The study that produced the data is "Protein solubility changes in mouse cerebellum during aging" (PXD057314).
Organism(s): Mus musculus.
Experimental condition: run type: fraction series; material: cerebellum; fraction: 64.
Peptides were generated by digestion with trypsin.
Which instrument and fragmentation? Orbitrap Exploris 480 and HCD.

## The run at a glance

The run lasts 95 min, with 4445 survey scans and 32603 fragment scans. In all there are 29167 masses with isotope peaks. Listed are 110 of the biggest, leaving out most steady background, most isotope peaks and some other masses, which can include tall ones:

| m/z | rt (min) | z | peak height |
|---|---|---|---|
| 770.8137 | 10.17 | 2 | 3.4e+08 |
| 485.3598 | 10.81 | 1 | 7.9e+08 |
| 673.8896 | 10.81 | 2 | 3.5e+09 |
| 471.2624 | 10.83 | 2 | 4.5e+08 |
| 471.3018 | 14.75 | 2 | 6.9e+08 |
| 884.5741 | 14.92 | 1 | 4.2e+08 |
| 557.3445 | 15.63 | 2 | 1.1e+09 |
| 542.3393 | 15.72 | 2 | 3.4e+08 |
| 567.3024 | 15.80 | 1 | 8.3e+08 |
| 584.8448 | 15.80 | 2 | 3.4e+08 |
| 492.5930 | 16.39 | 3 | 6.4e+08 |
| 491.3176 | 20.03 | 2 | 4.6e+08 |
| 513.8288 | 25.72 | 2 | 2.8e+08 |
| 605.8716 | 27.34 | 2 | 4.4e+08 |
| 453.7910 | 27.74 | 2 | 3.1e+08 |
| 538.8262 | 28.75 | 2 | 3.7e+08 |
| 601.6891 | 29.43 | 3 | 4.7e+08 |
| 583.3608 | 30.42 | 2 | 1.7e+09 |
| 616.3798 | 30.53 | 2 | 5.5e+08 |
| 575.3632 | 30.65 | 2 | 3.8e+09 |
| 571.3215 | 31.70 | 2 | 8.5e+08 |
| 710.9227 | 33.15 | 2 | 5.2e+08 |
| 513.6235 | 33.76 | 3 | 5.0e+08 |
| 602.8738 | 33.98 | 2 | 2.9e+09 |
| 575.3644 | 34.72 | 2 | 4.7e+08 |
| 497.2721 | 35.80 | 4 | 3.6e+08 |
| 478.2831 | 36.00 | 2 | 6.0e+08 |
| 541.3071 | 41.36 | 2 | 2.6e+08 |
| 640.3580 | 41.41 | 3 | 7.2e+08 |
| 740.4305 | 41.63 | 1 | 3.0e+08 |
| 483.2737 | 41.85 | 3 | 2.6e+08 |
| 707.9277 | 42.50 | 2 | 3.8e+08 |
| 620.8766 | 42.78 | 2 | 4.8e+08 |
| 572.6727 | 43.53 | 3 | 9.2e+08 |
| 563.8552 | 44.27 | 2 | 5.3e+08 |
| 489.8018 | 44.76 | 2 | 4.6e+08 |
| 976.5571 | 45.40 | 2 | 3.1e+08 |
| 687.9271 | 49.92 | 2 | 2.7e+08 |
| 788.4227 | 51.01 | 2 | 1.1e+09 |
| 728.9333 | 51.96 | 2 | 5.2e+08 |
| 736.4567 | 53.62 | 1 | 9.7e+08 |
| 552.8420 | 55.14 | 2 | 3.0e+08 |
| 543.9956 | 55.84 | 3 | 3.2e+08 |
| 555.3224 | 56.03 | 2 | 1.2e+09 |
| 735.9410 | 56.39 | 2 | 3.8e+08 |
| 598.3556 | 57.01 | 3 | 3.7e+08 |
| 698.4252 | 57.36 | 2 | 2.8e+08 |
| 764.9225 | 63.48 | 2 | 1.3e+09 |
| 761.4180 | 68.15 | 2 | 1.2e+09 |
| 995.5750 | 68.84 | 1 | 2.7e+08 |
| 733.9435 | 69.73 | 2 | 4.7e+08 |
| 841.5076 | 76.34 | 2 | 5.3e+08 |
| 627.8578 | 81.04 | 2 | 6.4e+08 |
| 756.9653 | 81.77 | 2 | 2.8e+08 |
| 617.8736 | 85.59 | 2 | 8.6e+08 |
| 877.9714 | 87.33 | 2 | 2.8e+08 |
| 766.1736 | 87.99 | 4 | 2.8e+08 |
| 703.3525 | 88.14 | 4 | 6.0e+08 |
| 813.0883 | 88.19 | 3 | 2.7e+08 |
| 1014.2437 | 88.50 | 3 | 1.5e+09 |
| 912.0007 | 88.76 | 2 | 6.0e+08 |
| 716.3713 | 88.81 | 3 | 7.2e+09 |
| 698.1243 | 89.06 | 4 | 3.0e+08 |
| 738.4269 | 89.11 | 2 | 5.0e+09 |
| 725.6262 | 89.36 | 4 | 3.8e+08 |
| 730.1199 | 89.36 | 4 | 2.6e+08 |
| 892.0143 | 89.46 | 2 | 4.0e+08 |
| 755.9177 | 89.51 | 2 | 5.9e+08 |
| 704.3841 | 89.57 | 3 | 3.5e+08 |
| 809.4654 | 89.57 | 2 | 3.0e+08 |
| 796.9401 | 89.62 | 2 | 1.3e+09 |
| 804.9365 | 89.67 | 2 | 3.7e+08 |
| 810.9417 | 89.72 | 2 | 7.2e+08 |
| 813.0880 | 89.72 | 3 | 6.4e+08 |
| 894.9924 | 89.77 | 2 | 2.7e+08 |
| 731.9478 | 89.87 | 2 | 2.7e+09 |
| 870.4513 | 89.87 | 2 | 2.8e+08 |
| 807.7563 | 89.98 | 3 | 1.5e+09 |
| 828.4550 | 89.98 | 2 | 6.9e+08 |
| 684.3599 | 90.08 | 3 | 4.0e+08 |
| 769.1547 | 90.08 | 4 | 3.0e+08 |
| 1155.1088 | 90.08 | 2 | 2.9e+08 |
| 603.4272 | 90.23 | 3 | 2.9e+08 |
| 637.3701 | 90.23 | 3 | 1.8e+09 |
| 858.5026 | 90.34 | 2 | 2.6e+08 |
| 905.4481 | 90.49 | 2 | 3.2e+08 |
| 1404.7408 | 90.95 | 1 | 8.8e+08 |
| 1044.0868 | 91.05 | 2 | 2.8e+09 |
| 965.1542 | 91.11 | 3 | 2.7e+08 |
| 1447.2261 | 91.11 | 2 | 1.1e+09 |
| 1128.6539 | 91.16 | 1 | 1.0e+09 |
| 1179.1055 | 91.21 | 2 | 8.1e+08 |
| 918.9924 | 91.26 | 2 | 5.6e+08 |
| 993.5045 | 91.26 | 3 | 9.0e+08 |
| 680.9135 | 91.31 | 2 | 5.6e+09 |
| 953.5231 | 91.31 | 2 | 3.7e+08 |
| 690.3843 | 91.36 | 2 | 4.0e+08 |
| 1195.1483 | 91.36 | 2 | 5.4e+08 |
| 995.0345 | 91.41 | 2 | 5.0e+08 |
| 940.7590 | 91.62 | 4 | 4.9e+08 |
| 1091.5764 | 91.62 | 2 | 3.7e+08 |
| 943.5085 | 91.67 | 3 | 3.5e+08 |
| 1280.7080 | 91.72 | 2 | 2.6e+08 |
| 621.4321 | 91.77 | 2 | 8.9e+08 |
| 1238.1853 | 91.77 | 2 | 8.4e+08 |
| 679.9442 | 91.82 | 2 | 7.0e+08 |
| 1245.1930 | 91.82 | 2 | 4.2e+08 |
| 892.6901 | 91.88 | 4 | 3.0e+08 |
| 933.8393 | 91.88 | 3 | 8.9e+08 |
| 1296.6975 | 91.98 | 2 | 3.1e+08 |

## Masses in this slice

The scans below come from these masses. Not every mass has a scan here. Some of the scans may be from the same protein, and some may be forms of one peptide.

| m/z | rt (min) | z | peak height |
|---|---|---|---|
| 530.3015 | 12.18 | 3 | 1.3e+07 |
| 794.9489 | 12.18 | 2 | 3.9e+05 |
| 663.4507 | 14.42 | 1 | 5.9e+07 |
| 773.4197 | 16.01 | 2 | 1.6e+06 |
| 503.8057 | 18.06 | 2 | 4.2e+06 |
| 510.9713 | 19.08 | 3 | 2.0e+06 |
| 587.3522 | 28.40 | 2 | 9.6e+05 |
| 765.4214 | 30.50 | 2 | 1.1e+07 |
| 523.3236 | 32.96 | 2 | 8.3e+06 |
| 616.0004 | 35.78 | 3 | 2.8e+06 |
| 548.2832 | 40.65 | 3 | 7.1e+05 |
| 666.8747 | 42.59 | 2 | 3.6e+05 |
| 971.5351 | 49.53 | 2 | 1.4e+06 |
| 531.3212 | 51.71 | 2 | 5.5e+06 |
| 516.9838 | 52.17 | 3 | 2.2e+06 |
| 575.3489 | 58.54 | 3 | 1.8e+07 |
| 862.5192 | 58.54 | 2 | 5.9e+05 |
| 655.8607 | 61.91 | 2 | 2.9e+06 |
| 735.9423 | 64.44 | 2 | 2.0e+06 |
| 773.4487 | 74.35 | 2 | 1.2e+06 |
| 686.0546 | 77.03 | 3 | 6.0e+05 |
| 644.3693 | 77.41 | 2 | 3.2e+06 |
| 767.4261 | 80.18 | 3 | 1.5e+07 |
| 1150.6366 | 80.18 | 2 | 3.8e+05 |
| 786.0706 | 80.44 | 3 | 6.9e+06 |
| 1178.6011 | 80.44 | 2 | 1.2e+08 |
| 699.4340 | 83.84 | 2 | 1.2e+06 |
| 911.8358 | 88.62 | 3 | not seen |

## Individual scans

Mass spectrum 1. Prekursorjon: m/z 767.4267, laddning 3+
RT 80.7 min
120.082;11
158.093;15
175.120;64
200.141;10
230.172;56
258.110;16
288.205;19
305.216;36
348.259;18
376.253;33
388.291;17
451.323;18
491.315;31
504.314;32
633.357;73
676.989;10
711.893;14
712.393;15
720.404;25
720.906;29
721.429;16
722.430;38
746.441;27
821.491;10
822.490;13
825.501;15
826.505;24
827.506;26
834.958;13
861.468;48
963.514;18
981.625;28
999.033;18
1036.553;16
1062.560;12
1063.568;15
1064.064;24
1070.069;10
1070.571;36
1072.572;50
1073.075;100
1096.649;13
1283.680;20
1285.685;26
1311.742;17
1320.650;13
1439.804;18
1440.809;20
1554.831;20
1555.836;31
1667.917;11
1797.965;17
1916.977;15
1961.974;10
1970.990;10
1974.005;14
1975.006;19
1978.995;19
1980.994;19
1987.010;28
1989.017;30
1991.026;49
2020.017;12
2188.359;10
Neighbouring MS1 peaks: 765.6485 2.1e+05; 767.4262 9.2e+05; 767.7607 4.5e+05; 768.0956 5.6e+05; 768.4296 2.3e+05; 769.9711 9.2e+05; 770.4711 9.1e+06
Fragment annotation: {"175.120": "y1 +R", "288.205": "y2 +L", "981.625": "y5 +FK[+304.2071]N", "491.315": "y5(2+)", "1096.649": "y6 +D", "1311.742": "y8 +TN", "1439.804": "y9 +Q", "720.404": "y9(2+)", "1554.831": "y10 +D", "1667.917": "y11 +I", "376.253": "b1 +[+304.2071]-A", "504.314": "b2 +Q", "633.357": "b3 +E", "746.441": "b4 +I", "861.468": "b5 +D", "158.093": "y1-NH3", "711.893": "y9-NH3(2+)", "1072.572": "b7-H2O", "348.259": "a1", "120.082": "immonium F", "305.216": "whole tag", "712.393": "y9-NH3(2+)+i", "720.906": "y9(2+)+i", "1440.809": "y9+i", "1555.836": "y10+i"}
Hits:
1. [+304.2071]-AQEIDQTNDFK[+304.2071]NLR (0.99)
Source protein: Isovaleryl-CoA dehydrogenase, mitochondrial (Ivd, Q9JHI5)

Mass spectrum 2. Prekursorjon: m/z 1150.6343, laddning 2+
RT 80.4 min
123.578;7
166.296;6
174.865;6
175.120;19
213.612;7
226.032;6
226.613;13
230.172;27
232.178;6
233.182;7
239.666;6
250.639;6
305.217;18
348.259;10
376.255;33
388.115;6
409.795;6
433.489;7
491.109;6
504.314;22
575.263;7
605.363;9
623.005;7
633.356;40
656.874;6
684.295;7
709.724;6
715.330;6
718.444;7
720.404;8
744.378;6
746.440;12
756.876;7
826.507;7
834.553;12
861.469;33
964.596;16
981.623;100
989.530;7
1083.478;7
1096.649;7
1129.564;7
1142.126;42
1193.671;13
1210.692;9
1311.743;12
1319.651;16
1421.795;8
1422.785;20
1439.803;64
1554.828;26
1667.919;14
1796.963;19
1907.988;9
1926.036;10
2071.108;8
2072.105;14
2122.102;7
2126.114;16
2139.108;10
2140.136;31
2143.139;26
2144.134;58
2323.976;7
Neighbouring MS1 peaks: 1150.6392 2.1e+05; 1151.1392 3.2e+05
The same neutral mass as scan 1, at another charge and at about the same time. Recurring here: scan 1's y1, y5, y6, y8, y9, y9(2+), y10 and y11.
Fragment annotation: {"175.120": "y1 +R", "834.553": "y4 +K[+304.2071]NL", "981.623": "y5 +F", "1096.649": "y6 +D", "1210.692": "y7 +N", "1311.743": "y8 +T", "1439.803": "y9 +Q", "720.404": "y9(2+)", "1554.828": "y10 +D", "1667.919": "y11 +I", "1796.963": "y12 +E", "376.255": "b1 +[+304.2071]-A", "504.314": "b2 +Q", "633.356": "b3 +E", "746.440": "b4 +I", "861.469": "b5 +D", "989.530": "b6 +Q", "1319.651": "b9 +TND", "964.596": "y5-NH3", "1193.671": "y7-NH3", "1421.795": "y9-H2O", "1422.785": "y9-NH3", "1907.988": "y13-NH3", "348.259": "a1", "605.363": "a3", "718.444": "a4", "1142.126": "prec-NH3(2+)", "305.217": "whole tag"}
Hits:
1. [+304.2071]-AQEIDQTNDFK[+304.2071]NLR (0.99)
Source protein: Isovaleryl-CoA dehydrogenase, mitochondrial (Ivd, Q9JHI5)

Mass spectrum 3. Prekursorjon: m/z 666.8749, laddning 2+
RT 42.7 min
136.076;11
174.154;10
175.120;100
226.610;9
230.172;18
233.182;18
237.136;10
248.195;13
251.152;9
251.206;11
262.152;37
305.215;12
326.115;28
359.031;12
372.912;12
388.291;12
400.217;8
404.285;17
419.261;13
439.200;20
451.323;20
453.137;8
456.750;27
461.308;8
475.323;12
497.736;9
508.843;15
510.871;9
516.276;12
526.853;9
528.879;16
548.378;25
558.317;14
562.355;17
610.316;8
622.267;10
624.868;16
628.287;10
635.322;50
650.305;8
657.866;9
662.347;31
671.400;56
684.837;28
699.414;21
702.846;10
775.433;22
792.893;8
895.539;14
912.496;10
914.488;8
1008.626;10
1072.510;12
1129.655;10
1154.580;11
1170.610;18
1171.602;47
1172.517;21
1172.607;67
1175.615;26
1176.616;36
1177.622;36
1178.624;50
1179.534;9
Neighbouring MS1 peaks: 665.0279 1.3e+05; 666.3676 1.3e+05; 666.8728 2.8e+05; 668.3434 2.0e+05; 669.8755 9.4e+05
Fragment annotation: {"175.120": "y1 +R", "558.317": "y4 +HVF", "671.400": "y5 +I", "914.488": "y7 +QD", "419.261": "b1 +[+304.2071]-N", "662.347": "b3 +QD", "775.433": "b4 +I", "912.496": "b5 +H", "456.750": "b5(2+)", "657.866": "prec-H2O(2+)", "305.215": "whole tag"}
Hits:
1. [+304.2071]-NQDIHVFR (0.95)
Source protein: Probable phospholipid-transporting ATPase IIA (Atp9a, O70228)

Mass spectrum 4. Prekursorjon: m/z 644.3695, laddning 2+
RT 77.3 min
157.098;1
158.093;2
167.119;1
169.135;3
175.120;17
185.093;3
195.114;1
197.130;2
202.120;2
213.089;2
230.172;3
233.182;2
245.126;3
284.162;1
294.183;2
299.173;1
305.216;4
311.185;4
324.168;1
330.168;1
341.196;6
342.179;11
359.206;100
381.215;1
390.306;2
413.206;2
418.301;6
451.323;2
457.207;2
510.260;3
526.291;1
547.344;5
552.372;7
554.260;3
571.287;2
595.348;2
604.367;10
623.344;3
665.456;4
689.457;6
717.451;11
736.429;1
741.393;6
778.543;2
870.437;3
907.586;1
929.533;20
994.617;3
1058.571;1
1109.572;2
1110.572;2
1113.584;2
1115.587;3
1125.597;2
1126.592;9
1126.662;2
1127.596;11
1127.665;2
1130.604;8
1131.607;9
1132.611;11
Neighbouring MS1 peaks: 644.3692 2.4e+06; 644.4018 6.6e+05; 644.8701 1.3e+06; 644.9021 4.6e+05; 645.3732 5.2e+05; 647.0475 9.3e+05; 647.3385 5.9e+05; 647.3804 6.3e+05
Fragment annotation: {"175.120": "y1 +R", "359.206": "y3 +PS", "571.287": "y5 +PD", "741.393": "y7 +GL", "870.437": "y8 +E", "418.301": "b1 +[+304.2071]-L", "547.344": "b2 +E", "604.367": "b3 +G", "717.451": "b4 +L", "929.533": "b6 +PD", "158.093": "y1-NH3", "245.126": "y2-NH3", "341.196": "y3-H2O", "342.179": "y3-NH3", "457.207": "y4-NH3", "554.260": "y5-NH3", "390.306": "a1", "689.457": "a4", "157.098": "int PS-CO", "185.093": "int PS", "213.089": "int PD", "305.216": "whole tag"}
Hits:
1. [+304.2071]-LEGLPDPSR (0.99)
Source protein: Nicolin-1 (Nicn1, Q9CQM0)

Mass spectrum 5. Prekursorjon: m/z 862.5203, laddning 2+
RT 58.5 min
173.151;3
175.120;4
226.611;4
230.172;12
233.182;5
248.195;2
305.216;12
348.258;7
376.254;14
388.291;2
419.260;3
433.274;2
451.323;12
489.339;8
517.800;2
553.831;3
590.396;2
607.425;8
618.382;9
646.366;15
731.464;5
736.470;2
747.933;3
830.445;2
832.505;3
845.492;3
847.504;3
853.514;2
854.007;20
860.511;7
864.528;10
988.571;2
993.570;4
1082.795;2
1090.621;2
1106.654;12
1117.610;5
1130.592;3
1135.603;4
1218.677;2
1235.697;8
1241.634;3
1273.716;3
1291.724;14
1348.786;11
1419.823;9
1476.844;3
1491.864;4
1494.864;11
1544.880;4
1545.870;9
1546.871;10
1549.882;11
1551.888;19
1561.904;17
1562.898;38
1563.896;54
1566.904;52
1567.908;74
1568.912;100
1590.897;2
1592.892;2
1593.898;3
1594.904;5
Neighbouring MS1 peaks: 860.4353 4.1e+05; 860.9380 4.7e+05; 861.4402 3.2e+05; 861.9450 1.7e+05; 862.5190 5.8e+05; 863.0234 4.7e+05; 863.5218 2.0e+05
Fragment annotation: {"451.323": "y1 +K[+304.2071]", "607.425": "y2 +R", "736.470": "y3 +E", "864.528": "y4 +Q", "993.570": "y5 +E", "1106.654": "y6 +L", "553.831": "y6(2+)", "1235.697": "y7 +E", "1348.786": "y8 +L", "376.254": "b1 +[+304.2071]-A", "489.339": "b2 +L", "618.382": "b3 +E", "731.464": "b4 +L", "860.511": "b5 +E", "988.571": "b6 +Q", "1117.610": "b7 +E", "1273.716": "b8 +R", "590.396": "y2-NH3", "847.504": "y4-NH3", "1218.677": "y7-NH3", "348.258": "a1", "853.514": "prec-H2O(2+)", "854.007": "prec-NH3(2+)", "305.216": "whole tag"}
Hits:
1. [+304.2071]-ALELEQERK[+304.2071] (0.99)
Source protein: Moesin (Msn, P26041)

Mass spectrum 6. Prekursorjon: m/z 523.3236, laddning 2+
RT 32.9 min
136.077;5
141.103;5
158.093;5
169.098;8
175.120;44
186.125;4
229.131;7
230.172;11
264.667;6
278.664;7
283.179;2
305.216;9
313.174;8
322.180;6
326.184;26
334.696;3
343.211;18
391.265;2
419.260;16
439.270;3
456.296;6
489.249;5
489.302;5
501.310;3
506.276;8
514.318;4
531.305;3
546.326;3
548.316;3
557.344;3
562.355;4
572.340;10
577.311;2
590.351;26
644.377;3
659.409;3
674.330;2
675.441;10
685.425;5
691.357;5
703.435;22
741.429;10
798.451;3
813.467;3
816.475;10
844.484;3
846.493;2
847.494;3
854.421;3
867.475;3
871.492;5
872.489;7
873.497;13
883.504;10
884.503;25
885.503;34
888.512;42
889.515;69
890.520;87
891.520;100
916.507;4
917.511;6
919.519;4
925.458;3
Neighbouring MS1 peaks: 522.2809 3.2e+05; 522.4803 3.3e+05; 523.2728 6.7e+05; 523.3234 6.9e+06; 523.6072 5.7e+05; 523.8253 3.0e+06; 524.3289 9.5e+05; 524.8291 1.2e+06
Fragment annotation: {"175.120": "y1 +R", "343.211": "y3 +PA", "456.296": "y4 +L", "557.344": "y5 +T", "644.377": "y6 +S", "489.302": "b2 +[+304.2071]-PS", "590.351": "b3 +T", "703.435": "b4 +L", "158.093": "y1-NH3", "229.131": "y2-NH3", "326.184": "y3-NH3", "439.270": "y4-NH3", "572.340": "b3-H2O", "685.425": "b4-H2O", "562.355": "a3", "675.441": "a4", "514.318": "prec-H2O(2+)", "305.216": "whole tag"}
Hits:
1. [+304.2071]-PSTLPAR (0.75)
2. other (0.25)

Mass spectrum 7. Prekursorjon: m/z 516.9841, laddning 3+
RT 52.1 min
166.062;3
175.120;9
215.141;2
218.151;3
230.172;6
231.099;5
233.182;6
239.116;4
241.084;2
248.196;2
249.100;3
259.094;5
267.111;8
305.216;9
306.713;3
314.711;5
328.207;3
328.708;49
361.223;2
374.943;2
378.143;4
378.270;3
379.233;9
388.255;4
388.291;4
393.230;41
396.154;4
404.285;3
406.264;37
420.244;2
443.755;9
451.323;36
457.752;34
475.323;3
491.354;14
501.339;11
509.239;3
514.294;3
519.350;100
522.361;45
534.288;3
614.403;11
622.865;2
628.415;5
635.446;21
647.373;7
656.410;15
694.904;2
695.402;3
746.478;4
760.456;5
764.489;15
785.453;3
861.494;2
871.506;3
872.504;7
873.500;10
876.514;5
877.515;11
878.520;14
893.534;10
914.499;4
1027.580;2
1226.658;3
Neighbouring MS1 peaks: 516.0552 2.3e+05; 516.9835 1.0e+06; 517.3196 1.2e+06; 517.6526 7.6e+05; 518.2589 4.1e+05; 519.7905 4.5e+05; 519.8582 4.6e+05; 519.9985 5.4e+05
Fragment annotation: {"451.323": "y1 +K[+304.2071]", "522.361": "y2 +A", "635.446": "y3 +L", "764.489": "y4 +E", "893.534": "y5 +E", "406.264": "b1 +[+304.2071]-T", "519.350": "b2 +I", "656.410": "b3 +H", "328.708": "b3(2+)", "785.453": "b4 +E", "393.230": "b4(2+)", "914.499": "b5 +E", "457.752": "b5(2+)", "1027.580": "b6 +L", "514.294": "b6(2+)", "746.478": "y4-H2O", "876.514": "y5-NH3", "501.339": "b2-H2O", "378.270": "a1", "491.354": "a2", "628.415": "a3", "231.099": "int EE-CO", "239.116": "int HE-CO", "241.084": "int EE-H2O", "249.100": "int HE-H2O", "259.094": "int EE", "267.111": "int HE", "378.143": "int HEE-H2O", "396.154": "int HEE", "509.239": "int IHEE", "305.216": "whole tag"}
Hits:
1. [+304.2071]-TIHEELAK[+304.2071] (0.99)
Source protein: Dedicator of cytokinesis protein 10 (Dock10, Q8BZN6)

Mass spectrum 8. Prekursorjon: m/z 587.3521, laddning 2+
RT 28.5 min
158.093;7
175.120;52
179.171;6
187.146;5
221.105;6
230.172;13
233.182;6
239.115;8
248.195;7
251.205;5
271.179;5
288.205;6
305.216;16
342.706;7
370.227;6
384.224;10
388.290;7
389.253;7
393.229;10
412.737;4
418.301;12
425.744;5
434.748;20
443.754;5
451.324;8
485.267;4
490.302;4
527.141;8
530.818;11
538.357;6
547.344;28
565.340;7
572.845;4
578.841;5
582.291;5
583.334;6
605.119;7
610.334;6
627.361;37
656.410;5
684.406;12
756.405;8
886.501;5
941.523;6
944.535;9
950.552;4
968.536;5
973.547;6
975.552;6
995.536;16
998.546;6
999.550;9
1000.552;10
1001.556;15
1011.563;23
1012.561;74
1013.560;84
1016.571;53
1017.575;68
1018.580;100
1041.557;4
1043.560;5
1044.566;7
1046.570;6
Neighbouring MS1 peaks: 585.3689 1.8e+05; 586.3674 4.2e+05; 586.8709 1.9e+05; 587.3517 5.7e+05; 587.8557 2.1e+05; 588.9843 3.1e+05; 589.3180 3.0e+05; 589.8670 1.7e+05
Fragment annotation: {"175.120": "y1 +R", "288.205": "y2 +L", "389.253": "y3 +T", "490.302": "y4 +T", "627.361": "y5 +H", "756.405": "y6 +E", "418.301": "b1 +[+304.2071]-L", "547.344": "b2 +E", "684.406": "b3 +H", "393.229": "b4(2+) +T", "886.501": "b5 +T", "443.754": "b5(2+)", "158.093": "y1-NH3", "271.179": "y2-NH3", "610.334": "y5-NH3", "384.224": "b4-H2O(2+)", "434.748": "b5-H2O(2+)", "656.410": "a3", "578.841": "prec-NH3(2+)", "305.216": "whole tag"}
Hits:
1. [+304.2071]-LEHTTLR (0.99)
Source protein: DNA-directed RNA polymerase II subunit RPB1 (Polr2a, P08775)

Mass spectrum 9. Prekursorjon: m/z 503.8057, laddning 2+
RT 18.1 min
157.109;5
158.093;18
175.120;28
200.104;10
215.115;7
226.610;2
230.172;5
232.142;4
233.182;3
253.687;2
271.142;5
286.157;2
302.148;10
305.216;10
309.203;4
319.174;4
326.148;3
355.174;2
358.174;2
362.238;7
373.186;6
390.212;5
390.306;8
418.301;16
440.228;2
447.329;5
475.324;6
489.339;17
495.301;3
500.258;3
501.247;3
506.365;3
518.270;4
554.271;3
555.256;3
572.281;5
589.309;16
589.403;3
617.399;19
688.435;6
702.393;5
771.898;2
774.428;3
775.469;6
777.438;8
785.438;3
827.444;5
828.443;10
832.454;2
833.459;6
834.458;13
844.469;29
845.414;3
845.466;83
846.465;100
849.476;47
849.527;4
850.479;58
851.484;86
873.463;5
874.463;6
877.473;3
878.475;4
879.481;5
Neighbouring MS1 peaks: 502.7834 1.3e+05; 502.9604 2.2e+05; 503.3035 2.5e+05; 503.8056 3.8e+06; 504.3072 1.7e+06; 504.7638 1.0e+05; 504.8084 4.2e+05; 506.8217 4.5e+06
Fragment annotation: {"175.120": "y1 +R", "232.142": "y2 +G", "319.174": "y3 +S", "390.212": "y4 +A", "518.270": "y5 +Q", "589.309": "y6 +A", "418.301": "b1 +[+304.2071]-I", "489.339": "b2 +A", "617.399": "b3 +Q", "688.435": "b4 +A", "775.469": "b5 +S", "157.109": "y1-H2O", "158.093": "y1-NH3", "215.115": "y2-NH3", "302.148": "y3-NH3", "373.186": "y4-NH3", "500.258": "y5-H2O", "501.247": "y5-NH3", "572.281": "y6-NH3", "390.306": "a1", "589.403": "a3", "271.142": "int AQA", "358.174": "int AQAS", "305.216": "whole tag"}
Hits:
1. [+304.2071]-IAQASGR (0.99)
Source protein: Disco-interacting protein 2 homolog A (Dip2a, Q8BWT5)

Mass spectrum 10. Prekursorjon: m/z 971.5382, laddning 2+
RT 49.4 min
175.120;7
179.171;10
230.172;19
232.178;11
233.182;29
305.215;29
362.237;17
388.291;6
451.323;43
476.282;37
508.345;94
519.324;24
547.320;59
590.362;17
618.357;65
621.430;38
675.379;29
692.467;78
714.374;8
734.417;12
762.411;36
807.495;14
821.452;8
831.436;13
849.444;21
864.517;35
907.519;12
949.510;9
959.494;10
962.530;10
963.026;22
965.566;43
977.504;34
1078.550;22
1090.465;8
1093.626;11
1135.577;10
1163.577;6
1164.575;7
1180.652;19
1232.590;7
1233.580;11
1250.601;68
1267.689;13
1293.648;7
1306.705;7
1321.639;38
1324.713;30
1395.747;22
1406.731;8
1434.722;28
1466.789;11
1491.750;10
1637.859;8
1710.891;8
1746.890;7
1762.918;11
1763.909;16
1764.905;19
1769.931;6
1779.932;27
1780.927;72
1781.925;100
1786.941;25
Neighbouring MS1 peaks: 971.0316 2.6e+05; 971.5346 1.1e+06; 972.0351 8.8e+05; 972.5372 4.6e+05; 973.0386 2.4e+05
Fragment annotation: {"451.323": "y1 +K[+304.2071]", "508.345": "y2 +G", "621.430": "y3 +L", "692.467": "y4 +A", "807.495": "y5 +D", "864.517": "y6 +G", "965.566": "y7 +T", "1093.626": "y8 +Q", "1180.652": "y9 +S", "1267.689": "y10 +S", "1324.713": "y11 +G", "1395.747": "y12 +A", "1466.789": "y13 +A", "362.237": "b1 +[+304.2071]-G", "476.282": "b2 +N", "547.320": "b3 +A", "618.357": "b4 +A", "675.379": "b5 +G", "762.411": "b6 +S", "849.444": "b7 +S", "977.504": "b8 +Q", "1078.550": "b9 +T", "1135.577": "b10 +G", "1250.601": "b11 +D", "1321.639": "b12 +A", "1434.722": "b13 +L", "1491.750": "b14 +G", "1306.705": "y11-H2O", "831.436": "b7-H2O", "959.494": "b8-H2O", "1232.590": "b11-H2O", "1233.580": "b11-NH3", "519.324": "a3", "590.362": "a4", "734.417": "a6", "821.452": "a7", "949.510": "a8", "1293.648": "a12", "1406.731": "a13", "962.530": "prec-H2O(2+)", "963.026": "prec-NH3(2+)", "305.215": "whole tag"}
Hits:
1. [+304.2071]-GNAAGSSQTGDALGK[+304.2071] (0.99)
Source protein: Transcription factor 12 (Tcf12, Q61286)

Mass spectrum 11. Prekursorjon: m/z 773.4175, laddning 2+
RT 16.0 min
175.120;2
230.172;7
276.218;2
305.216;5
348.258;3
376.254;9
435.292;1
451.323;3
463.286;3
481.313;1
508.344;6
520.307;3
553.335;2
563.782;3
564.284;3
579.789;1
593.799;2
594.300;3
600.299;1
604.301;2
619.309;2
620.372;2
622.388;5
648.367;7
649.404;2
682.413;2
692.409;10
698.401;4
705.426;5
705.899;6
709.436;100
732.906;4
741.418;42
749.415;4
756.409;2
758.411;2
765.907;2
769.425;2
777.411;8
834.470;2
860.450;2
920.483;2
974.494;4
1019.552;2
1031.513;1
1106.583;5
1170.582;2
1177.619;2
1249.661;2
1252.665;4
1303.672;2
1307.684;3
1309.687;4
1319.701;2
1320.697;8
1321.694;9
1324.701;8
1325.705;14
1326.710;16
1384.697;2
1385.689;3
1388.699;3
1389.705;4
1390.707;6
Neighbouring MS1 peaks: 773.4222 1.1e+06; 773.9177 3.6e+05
Fragment annotation: {"451.323": "y1 +K[+304.2071]", "508.344": "y2 +G", "622.388": "y3 +N", "769.425": "y4 +M[+15.9949]", "1170.582": "y8", "376.254": "b1 +[+304.2071]-A", "463.286": "b2 +S", "520.307": "b3 +G", "648.367": "b4 +Q", "777.411": "b5 +E", "705.426": "y4-CH4SO", "834.470": "y5-CH4SO", "1019.552": "y7-CH4SO", "1106.583": "y8-CH4SO", "860.450": "b6-CH4SO", "974.494": "b7-CH4SO", "1031.513": "b8-CH4SO", "348.258": "a1", "435.292": "a2", "620.372": "a4", "749.415": "a5", "741.418": "prec-CH4SO(2+)", "305.216": "whole tag"}
Hits:
1. [+304.2071]-ASGQEM[+15.9949]NGK[+304.2071] (0.90)
Source protein: Tubulin polymerization-promoting protein family member 3 (Tppp3, Q9CRB6)

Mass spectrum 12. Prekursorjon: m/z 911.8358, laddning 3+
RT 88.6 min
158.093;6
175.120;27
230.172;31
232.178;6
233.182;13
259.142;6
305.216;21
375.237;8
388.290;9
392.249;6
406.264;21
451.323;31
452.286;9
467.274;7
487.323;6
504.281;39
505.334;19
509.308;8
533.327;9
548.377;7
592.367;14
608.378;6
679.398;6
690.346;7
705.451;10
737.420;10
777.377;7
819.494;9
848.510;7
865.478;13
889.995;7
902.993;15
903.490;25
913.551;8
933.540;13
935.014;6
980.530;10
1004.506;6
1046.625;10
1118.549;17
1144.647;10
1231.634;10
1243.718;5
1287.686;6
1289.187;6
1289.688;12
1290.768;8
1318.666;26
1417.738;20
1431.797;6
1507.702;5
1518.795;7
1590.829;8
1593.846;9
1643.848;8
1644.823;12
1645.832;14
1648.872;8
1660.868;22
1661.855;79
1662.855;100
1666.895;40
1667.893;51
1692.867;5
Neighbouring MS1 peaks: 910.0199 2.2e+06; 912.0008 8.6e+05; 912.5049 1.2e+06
Fragment annotation: {"451.323": "y1 +K[+304.2071]", "935.014": "y11(2+)", "452.286": "b1 +[+304.2071]-F", "509.308": "b2 +G", "608.378": "b3 +V", "737.420": "b4 +E", "865.478": "b5 +Q", "1507.702": "b11", "305.216": "whole tag"}
Hits:
1. [+304.2071]-FGVEQPEGDEDLTK[+304.2071]EK[+304.2071] (0.90)
Source protein: DNA-directed RNA polymerase II subunit RPB1 (Polr2a, P08775)
Probably co-isolated: [+304.2071]-TVSLNNLSADEVTR (2+), giving y1 175.120, y3 375.237, y4 504.281, b2 505.334, b3 592.367, y6 690.346, b4 705.451, y7 777.377, b5 819.494, b6 933.540, y9 1004.506, b7 1046.625, y10 1118.549, y11 1231.634, y12 1318.666, y13 1417.738, b13 1648.872

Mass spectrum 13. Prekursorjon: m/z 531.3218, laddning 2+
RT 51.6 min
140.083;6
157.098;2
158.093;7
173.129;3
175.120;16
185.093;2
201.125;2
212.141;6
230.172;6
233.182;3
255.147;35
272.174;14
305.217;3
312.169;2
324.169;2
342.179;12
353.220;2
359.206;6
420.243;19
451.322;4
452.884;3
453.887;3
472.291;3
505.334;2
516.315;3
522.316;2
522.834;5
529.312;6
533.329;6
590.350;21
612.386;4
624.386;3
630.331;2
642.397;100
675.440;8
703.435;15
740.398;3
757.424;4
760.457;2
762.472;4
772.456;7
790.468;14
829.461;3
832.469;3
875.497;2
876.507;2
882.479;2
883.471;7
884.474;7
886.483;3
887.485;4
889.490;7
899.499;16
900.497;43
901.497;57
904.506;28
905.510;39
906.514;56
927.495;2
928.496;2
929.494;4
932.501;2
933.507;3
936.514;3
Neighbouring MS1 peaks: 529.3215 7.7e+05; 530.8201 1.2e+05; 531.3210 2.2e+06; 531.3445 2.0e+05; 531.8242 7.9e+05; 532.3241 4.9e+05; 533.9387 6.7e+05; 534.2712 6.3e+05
Fragment annotation: {"175.120": "y1 +R", "272.174": "y2 +P", "359.206": "y3 +S", "472.291": "y4 +L", "529.312": "y5 +G", "642.397": "y6 +I", "420.243": "b1 +[+304.2071]-D", "533.329": "b2 +I", "590.350": "b3 +G", "703.435": "b4 +L", "790.468": "b5 +S", "158.093": "y1-NH3", "255.147": "y2-NH3", "342.179": "y3-NH3", "624.386": "y6-H2O", "772.456": "b5-H2O", "505.334": "a2", "675.440": "a4", "762.472": "a5", "522.316": "prec-H2O(2+)", "157.098": "int SP-CO", "173.129": "int LS-CO", "185.093": "int SP", "201.125": "int LS", "305.217": "whole tag"}
Hits:
1. [+304.2071]-DIGLSPR (0.50)
2. [+304.2071]-DLGLSPR (0.50)
Source protein: Disco-interacting protein 2 homolog B (Dip2b, Q3UH60) (or a close relative)

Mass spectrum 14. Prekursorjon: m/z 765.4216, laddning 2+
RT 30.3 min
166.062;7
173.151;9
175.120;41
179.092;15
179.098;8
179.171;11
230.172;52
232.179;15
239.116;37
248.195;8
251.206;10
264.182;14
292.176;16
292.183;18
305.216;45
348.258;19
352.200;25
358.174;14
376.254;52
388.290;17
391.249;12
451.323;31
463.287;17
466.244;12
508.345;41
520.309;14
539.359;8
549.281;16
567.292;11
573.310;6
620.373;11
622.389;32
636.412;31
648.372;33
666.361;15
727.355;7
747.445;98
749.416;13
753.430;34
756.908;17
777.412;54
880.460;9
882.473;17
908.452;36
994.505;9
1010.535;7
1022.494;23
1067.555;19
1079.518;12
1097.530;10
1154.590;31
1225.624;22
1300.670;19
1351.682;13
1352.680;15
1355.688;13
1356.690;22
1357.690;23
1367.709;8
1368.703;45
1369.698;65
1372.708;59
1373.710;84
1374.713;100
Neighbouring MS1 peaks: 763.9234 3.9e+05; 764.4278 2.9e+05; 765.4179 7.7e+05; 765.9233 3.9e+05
Against scan 11, the neutral mass is about 15.99 Da lighter. Shared peaks include scan 11's b1, b2, b3, b4, b5, y1, y2 and y3. Moved by the same mass: scan 11's y4 to 753.430, y8 to 1154.590.
Fragment annotation: {"451.323": "y1 +K[+304.2071]", "508.345": "y2 +G", "622.389": "y3 +N", "753.430": "y4 +M", "882.473": "y5 +E", "1010.535": "y6 +Q", "1067.555": "y7 +G", "1154.590": "y8 +S", "376.254": "b1 +[+304.2071]-A", "463.287": "b2 +S", "520.309": "b3 +G", "648.372": "b4 +Q", "777.412": "b5 +E", "908.452": "b6 +M", "1022.494": "b7 +N", "1079.518": "b8 +G", "348.258": "a1", "620.373": "a4", "749.416": "a5", "880.460": "a6", "994.505": "a7", "756.908": "prec-NH3(2+)", "305.216": "whole tag"}
Hits:
1. [+304.2071]-ASGQEMNGK[+304.2071] (0.99)
Source protein: Tubulin polymerization-promoting protein family member 3 (Tppp3, Q9CRB6)

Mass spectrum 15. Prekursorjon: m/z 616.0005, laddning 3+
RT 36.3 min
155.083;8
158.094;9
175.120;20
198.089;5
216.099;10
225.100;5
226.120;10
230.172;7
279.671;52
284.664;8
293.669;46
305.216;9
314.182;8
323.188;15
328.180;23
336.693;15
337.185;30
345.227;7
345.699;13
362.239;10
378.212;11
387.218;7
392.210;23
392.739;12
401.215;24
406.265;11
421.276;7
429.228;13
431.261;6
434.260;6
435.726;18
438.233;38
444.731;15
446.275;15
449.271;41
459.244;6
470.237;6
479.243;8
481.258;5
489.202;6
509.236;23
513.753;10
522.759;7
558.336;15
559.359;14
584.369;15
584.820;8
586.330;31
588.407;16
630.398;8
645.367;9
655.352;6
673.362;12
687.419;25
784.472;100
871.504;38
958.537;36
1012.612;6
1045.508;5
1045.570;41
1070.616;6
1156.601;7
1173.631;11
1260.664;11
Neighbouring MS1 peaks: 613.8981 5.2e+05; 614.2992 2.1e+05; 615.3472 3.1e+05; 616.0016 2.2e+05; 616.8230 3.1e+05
Fragment annotation: {"175.120": "y1 +R", "345.227": "y3 +LG", "446.275": "y4 +T", "559.359": "y5 +L", "630.398": "y6 +A", "687.419": "y7 +G", "784.472": "y8 +P", "392.739": "y8(2+)", "871.504": "y9 +S", "958.537": "y10 +S", "1045.570": "y11 +S", "1173.631": "y12 +Q", "1260.664": "y13 +S", "362.239": "b1 +[+304.2071]-G", "449.271": "b2 +S", "586.330": "b3 +H", "293.669": "b3(2+)", "673.362": "b4 +S", "337.185": "b4(2+)", "401.215": "b5(2+) +Q", "444.731": "b6(2+) +S", "158.094": "y1-NH3", "1156.601": "y12-NH3", "431.261": "b2-H2O", "284.664": "b3-H2O(2+)", "655.352": "b4-H2O", "328.180": "b4-H2O(2+)", "392.210": "b5-H2O(2+)", "435.726": "b6-H2O(2+)", "479.243": "b7-H2O(2+)", "522.759": "b8-H2O(2+)", "421.276": "a2", "558.336": "a3", "645.367": "a4", "155.083": "int PG", "198.089": "int SQ-H2O", "216.099": "int SQ", "225.100": "int SH", "226.120": "int PGA", "305.216": "whole tag"}
Hits:
1. [+304.2071]-GSHSQSSSPGALTLGR (0.99)
Source protein: Synapsin-1 (Syn1, O88935)

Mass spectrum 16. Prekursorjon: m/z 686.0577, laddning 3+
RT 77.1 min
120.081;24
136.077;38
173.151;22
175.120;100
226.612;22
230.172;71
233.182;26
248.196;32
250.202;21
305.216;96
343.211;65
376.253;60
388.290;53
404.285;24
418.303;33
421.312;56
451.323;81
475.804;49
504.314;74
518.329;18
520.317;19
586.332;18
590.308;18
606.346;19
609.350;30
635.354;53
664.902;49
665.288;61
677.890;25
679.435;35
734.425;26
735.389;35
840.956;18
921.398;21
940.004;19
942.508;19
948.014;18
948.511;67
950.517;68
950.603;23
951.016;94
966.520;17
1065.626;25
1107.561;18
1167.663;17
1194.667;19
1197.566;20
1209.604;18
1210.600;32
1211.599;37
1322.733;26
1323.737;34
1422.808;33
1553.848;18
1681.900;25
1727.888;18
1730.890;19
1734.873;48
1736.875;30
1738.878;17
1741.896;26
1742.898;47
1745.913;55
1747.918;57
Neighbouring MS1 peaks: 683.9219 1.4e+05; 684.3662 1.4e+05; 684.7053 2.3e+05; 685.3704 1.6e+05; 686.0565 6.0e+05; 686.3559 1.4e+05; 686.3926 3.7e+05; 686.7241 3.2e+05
Fragment annotation: {"175.120": "y1 +R", "950.603": "y5", "475.804": "y5(2+)", "1065.626": "y6 +D", "1194.667": "y7 +E", "1322.733": "y8 +Q", "840.956": "y11(2+) +QMV", "376.253": "b1 +[+304.2071]-A", "504.314": "b2 +Q", "635.354": "b3 +M", "734.425": "b4 +V", "305.216": "whole tag", "1323.737": "y8+i"}
Hits:
1. [+304.2071]-AQMVQEDLEK[+304.2071]TR (0.99)
Source protein: Moesin (Msn, P26041)

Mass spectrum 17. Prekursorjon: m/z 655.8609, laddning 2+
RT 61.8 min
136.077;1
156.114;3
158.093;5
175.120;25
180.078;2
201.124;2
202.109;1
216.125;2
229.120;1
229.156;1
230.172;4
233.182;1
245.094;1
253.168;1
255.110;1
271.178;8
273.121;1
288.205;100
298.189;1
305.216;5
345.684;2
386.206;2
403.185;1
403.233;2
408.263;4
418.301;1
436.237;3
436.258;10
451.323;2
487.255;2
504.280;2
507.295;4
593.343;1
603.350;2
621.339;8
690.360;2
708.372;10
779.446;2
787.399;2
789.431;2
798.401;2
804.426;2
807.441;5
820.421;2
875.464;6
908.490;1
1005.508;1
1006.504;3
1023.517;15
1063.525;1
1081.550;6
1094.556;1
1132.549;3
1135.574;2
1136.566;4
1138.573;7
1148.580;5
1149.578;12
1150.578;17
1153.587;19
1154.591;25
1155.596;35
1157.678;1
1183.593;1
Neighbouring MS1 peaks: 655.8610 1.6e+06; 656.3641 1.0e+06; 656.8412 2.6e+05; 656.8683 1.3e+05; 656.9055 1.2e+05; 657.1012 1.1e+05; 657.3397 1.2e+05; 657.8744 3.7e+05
Fragment annotation: {"175.120": "y1 +R", "288.205": "y2 +L", "403.233": "y3 +D", "504.280": "y4 +T", "603.350": "y5 +V", "804.426": "y7 +NS", "875.464": "y8 +A", "436.258": "b1 +[+304.2071]-M", "507.295": "b2 +A", "621.339": "b3 +N", "708.372": "b4 +S", "807.441": "b5 +V", "908.490": "b6 +T", "1023.517": "b7 +D", "158.093": "y1-NH3", "271.178": "y2-NH3", "386.206": "y3-NH3", "487.255": "y4-NH3", "787.399": "y7-NH3", "690.360": "b4-H2O", "789.431": "b5-H2O", "1005.508": "b7-H2O", "408.263": "a1", "593.343": "a3", "779.446": "a5", "201.124": "int VT", "229.120": "int DL", "255.110": "int ANS-H2O", "273.121": "int ANS", "403.185": "int SVTD", "305.216": "whole tag"}
Hits:
1. [+304.2071]-MANSVTDLR (0.99)
Source protein: N-alpha-acetyltransferase 35, NatC auxiliary subunit (Naa35, Q6PHQ8)

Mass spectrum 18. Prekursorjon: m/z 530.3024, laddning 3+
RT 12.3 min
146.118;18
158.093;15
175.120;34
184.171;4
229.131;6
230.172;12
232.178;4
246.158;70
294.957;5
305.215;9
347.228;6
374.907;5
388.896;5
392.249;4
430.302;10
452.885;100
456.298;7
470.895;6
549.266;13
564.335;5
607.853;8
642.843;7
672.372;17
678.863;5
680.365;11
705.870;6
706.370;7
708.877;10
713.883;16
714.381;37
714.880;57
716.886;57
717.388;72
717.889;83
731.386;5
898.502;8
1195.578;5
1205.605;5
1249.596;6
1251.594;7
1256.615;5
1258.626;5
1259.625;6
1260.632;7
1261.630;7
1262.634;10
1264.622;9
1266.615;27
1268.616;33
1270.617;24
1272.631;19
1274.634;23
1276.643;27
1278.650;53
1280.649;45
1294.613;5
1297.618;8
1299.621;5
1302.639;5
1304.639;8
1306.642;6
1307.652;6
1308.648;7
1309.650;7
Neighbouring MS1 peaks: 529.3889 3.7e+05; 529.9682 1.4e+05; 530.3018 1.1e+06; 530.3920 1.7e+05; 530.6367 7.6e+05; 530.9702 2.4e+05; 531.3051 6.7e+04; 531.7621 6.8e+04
Fragment annotation: {"175.120": "y1 +R", "246.158": "y2 +A", "549.266": "y5 +SSE", "392.249": "b1 +[+304.2071]-S", "456.298": "b3(2+) +SK[+304.2071]", "564.335": "b5(2+) +ES", "607.853": "b6(2+) +S", "672.372": "b7(2+) +E", "158.093": "y1-NH3", "229.131": "y2-NH3", "305.215": "whole tag"}
Hits:
1. [+304.2071]-SSK[+304.2071]ESSEAR (0.99)
Source protein: Cytochrome b-c1 complex subunit Rieske, mitochondrial (Uqcrfs1, Q9CR68)

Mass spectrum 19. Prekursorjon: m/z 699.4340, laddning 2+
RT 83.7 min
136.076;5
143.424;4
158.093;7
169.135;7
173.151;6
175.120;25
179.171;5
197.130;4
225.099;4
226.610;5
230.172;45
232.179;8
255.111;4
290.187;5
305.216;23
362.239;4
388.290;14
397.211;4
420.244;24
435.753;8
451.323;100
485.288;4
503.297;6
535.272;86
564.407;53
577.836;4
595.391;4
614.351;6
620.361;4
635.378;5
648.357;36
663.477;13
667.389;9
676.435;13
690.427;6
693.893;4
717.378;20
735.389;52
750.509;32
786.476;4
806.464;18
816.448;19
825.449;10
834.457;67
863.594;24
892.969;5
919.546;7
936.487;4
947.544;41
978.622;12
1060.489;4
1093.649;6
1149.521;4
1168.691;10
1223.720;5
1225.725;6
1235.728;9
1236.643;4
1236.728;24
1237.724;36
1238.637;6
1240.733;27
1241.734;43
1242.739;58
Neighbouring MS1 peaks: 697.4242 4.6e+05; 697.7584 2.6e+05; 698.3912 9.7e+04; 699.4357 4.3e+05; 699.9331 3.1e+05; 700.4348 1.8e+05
Fragment annotation: {"451.323": "y1 +K[+304.2071]", "564.407": "y2 +I", "663.477": "y3 +V", "750.509": "y4 +S", "863.594": "y5 +I", "978.622": "y6 +D", "420.244": "b1 +[+304.2071]-D", "535.272": "b2 +D", "648.357": "b3 +I", "735.389": "b4 +S", "834.457": "b5 +V", "947.544": "b6 +I", "717.378": "b4-H2O", "816.448": "b5-H2O", "620.361": "a3", "806.464": "a5", "919.546": "a6", "690.427": "prec-H2O(2+)", "305.216": "whole tag"}
Hits:
1. [+304.2071]-DDISVIK[+304.2071] (0.99)
Source protein: Translation initiation factor IF-2, mitochondrial (Mtif2, Q91YJ5)

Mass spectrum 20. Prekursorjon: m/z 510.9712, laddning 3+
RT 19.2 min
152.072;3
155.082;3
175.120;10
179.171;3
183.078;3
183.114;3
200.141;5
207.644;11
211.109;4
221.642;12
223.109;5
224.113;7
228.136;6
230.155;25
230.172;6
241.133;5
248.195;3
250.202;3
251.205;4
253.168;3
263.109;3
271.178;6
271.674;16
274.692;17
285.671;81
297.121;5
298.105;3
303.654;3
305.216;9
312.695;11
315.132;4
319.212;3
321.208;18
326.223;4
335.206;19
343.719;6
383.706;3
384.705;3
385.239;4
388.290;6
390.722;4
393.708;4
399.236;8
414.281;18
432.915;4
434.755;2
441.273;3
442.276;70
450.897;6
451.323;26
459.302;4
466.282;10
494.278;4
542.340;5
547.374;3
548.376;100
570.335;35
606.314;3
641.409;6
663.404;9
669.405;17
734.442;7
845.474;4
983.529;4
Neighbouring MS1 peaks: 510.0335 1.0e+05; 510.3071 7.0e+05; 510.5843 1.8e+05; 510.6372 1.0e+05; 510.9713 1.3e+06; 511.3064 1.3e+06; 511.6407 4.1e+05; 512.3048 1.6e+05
Fragment annotation: {"451.323": "y1 +K[+304.2071]", "548.376": "y2 +P", "274.692": "y2(2+)", "663.404": "y3 +D", "734.442": "y4 +A", "442.276": "b1 +[+304.2071]-H", "221.642": "b1(2+)", "570.335": "b2 +Q", "285.671": "b2(2+)", "669.405": "b3 +V", "335.206": "b3(2+)", "399.236": "b4(2+) +Q", "434.755": "b5(2+) +A", "983.529": "b6 +D", "845.474": "y5-NH3", "390.722": "b4-NH3(2+)", "414.281": "a1", "542.340": "a2", "641.409": "a3", "200.141": "int QV-CO", "228.136": "int QV", "315.132": "int QAD", "305.216": "whole tag"}
Hits:
1. [+304.2071]-HQVQADPK[+304.2071] (0.99)
Source protein: RUS family member 1 (Rusf1, Q91W34)

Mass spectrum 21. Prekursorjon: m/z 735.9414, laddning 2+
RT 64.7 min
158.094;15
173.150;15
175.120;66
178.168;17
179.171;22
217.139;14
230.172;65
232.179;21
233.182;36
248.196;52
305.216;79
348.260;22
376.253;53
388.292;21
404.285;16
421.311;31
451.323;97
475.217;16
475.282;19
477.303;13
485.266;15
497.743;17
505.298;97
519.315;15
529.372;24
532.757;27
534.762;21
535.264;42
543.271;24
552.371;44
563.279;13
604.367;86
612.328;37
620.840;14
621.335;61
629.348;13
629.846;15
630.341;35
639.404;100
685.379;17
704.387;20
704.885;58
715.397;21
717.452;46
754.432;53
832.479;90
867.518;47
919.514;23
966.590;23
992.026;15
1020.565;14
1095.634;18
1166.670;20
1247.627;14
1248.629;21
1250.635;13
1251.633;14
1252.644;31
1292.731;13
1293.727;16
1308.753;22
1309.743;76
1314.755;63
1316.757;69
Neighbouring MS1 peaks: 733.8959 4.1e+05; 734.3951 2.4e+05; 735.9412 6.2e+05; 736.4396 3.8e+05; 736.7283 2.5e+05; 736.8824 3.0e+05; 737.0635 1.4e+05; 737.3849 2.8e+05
Fragment annotation: {"451.323": "y1 +K[+304.2071]", "552.371": "y2 +T", "639.404": "y3 +S", "754.432": "y4 +D", "867.518": "y5 +L", "966.590": "y6 +V", "1095.634": "y7 +E", "376.253": "b1 +[+304.2071]-A", "505.298": "b2 +E", "604.367": "b3 +V", "717.452": "b4 +L", "832.479": "b5 +D", "919.514": "b6 +S", "1020.565": "b7 +T", "475.282": "y6-NH3(2+)", "348.260": "a1", "477.303": "a2", "305.216": "whole tag"}
Hits:
1. [+304.2071]-AEVLDSTK[+304.2071] (0.99)
Source protein: Cytochrome b-c1 complex subunit Rieske, mitochondrial (Uqcrfs1, Q9CR68)

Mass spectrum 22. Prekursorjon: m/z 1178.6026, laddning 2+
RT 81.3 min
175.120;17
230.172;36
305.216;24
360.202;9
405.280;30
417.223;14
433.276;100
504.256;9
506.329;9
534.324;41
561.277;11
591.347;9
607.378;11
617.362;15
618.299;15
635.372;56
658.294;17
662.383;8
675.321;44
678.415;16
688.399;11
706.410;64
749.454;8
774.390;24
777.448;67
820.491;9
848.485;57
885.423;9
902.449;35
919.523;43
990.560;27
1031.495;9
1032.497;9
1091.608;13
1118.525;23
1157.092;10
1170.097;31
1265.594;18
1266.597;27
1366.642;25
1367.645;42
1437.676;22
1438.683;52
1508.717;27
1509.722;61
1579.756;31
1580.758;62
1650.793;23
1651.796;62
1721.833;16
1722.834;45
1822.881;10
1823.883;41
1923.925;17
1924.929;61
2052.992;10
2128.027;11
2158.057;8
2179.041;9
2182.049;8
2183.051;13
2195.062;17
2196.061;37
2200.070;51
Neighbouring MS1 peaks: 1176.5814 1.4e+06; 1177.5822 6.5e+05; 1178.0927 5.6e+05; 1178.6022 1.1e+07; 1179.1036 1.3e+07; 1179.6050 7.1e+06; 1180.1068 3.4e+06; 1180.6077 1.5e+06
Fragment annotation: {"175.120": "y1 +R", "360.202": "y4 +GAG", "417.223": "y5 +G", "504.256": "y6 +S", "561.277": "y7 +G", "618.299": "y8 +G", "675.321": "y9 +G", "774.390": "y10 +V", "902.449": "y11 +Q", "1031.495": "y12 +E", "1118.525": "y13 +S", "1265.594": "y14 +F", "1366.642": "y15 +T", "1437.676": "y16 +A", "1508.717": "y17 +A", "1579.756": "y18 +A", "1650.793": "y19 +A", "1721.833": "y20 +A", "1822.881": "y21 +T", "1923.925": "y22 +T", "433.276": "b1 +[+304.2071]-Q", "534.324": "b2 +T", "635.372": "b3 +T", "706.410": "b4 +A", "777.448": "b5 +A", "848.485": "b6 +A", "919.523": "b7 +A", "990.560": "b8 +A", "1091.608": "b9 +T", "658.294": "y9-NH3", "885.423": "y11-NH3", "617.362": "b3-H2O", "688.399": "b4-H2O", "405.280": "a1", "506.329": "a2", "607.378": "a3", "678.415": "a4", "749.454": "a5", "820.491": "a6", "1170.097": "prec-NH3(2+)", "305.216": "whole tag", "1032.497": "y12+i", "1266.597": "y14+i"}
Hits:
1. [+304.2071]-QTTAAAAATFSEQVGGGSGGAGR (0.99)
Source protein: Synapsin-1 (Syn1, O88935)

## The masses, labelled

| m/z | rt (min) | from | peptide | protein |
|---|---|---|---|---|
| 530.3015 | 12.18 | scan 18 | [+304.2071]-SSK[+304.2071]ESSEAR | Uqcrfs1 |
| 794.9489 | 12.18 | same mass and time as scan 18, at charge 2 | [+304.2071]-SSK[+304.2071]ESSEAR | Uqcrfs1 |
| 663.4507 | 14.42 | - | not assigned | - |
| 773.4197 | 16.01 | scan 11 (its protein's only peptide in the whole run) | [+304.2071]-ASGQEM[+15.9949]NGK[+304.2071] | Tppp3 (rests on one peptide) |
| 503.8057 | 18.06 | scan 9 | [+304.2071]-IAQASGR | Dip2a |
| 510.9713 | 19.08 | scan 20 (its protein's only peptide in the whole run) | [+304.2071]-HQVQADPK[+304.2071] | Rusf1 (rests on one peptide) |
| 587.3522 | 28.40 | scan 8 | [+304.2071]-LEHTTLR | Polr2a |
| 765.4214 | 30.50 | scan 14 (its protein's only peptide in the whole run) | [+304.2071]-ASGQEMNGK[+304.2071] | Tppp3 (rests on one peptide) |
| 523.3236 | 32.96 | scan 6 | [+304.2071]-PSTLPAR (uncertain) | - |
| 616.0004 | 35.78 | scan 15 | [+304.2071]-GSHSQSSSPGALTLGR | Syn1 |
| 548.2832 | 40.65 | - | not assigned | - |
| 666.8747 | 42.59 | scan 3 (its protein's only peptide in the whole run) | [+304.2071]-NQDIHVFR | Atp9a (rests on one peptide) |
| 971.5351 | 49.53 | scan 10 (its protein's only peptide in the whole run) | [+304.2071]-GNAAGSSQTGDALGK[+304.2071] | Tcf12 (rests on one peptide) |
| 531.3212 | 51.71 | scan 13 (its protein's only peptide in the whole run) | [+304.2071]-DIGLSPR (I or L uncertain) | Dip2b (or a close relative) (rests on one peptide) |
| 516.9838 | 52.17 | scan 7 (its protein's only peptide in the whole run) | [+304.2071]-TIHEELAK[+304.2071] | Dock10 (rests on one peptide) |
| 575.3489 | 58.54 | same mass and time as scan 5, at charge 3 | [+304.2071]-ALELEQERK[+304.2071] | Msn |
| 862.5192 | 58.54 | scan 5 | [+304.2071]-ALELEQERK[+304.2071] | Msn |
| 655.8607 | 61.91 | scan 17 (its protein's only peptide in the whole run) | [+304.2071]-MANSVTDLR | Naa35 (rests on one peptide) |
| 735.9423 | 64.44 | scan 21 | [+304.2071]-AEVLDSTK[+304.2071] | Uqcrfs1 |
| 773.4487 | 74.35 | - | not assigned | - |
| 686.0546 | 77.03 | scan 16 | [+304.2071]-AQMVQEDLEK[+304.2071]TR | Msn |
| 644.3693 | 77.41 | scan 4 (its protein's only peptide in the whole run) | [+304.2071]-LEGLPDPSR | Nicn1 (rests on one peptide) |
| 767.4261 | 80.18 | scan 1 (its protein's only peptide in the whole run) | [+304.2071]-AQEIDQTNDFK[+304.2071]NLR | Ivd (rests on one peptide) |
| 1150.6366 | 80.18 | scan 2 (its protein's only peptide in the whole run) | [+304.2071]-AQEIDQTNDFK[+304.2071]NLR | Ivd (rests on one peptide) |
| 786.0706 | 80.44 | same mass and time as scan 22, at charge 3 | [+304.2071]-QTTAAAAATFSEQVGGGSGGAGR | Syn1 |
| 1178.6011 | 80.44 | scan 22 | [+304.2071]-QTTAAAAATFSEQVGGGSGGAGR | Syn1 |
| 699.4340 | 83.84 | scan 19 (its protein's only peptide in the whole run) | [+304.2071]-DDISVIK[+304.2071] | Mtif2 (rests on one peptide) |
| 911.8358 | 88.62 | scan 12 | [+304.2071]-FGVEQPEGDEDLTK[+304.2071]EK[+304.2071] | Polr2a |

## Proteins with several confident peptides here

- Scans 5 and 16: 2 peptides of Moesin (Msn, P26041). These scans cover residues 372-380 and 449-460 of its 577 residues.
- Scans 8 and 12: 2 peptides of DNA-directed RNA polymerase II subunit RPB1 (Polr2a, P08775). These scans cover residues 164-179 and 1161-1167 of its 1970 residues.
- Scans 15 and 22: 2 peptides of Synapsin-1 (Syn1, O88935). These scans cover residues 86-108 and 431-446 of its 706 residues.
- Scans 18 and 21: 2 peptides of Cytochrome b-c1 complex subunit Rieske, mitochondrial (Uqcrfs1, Q9CR68). These scans cover residues 94-110 of its 274 residues.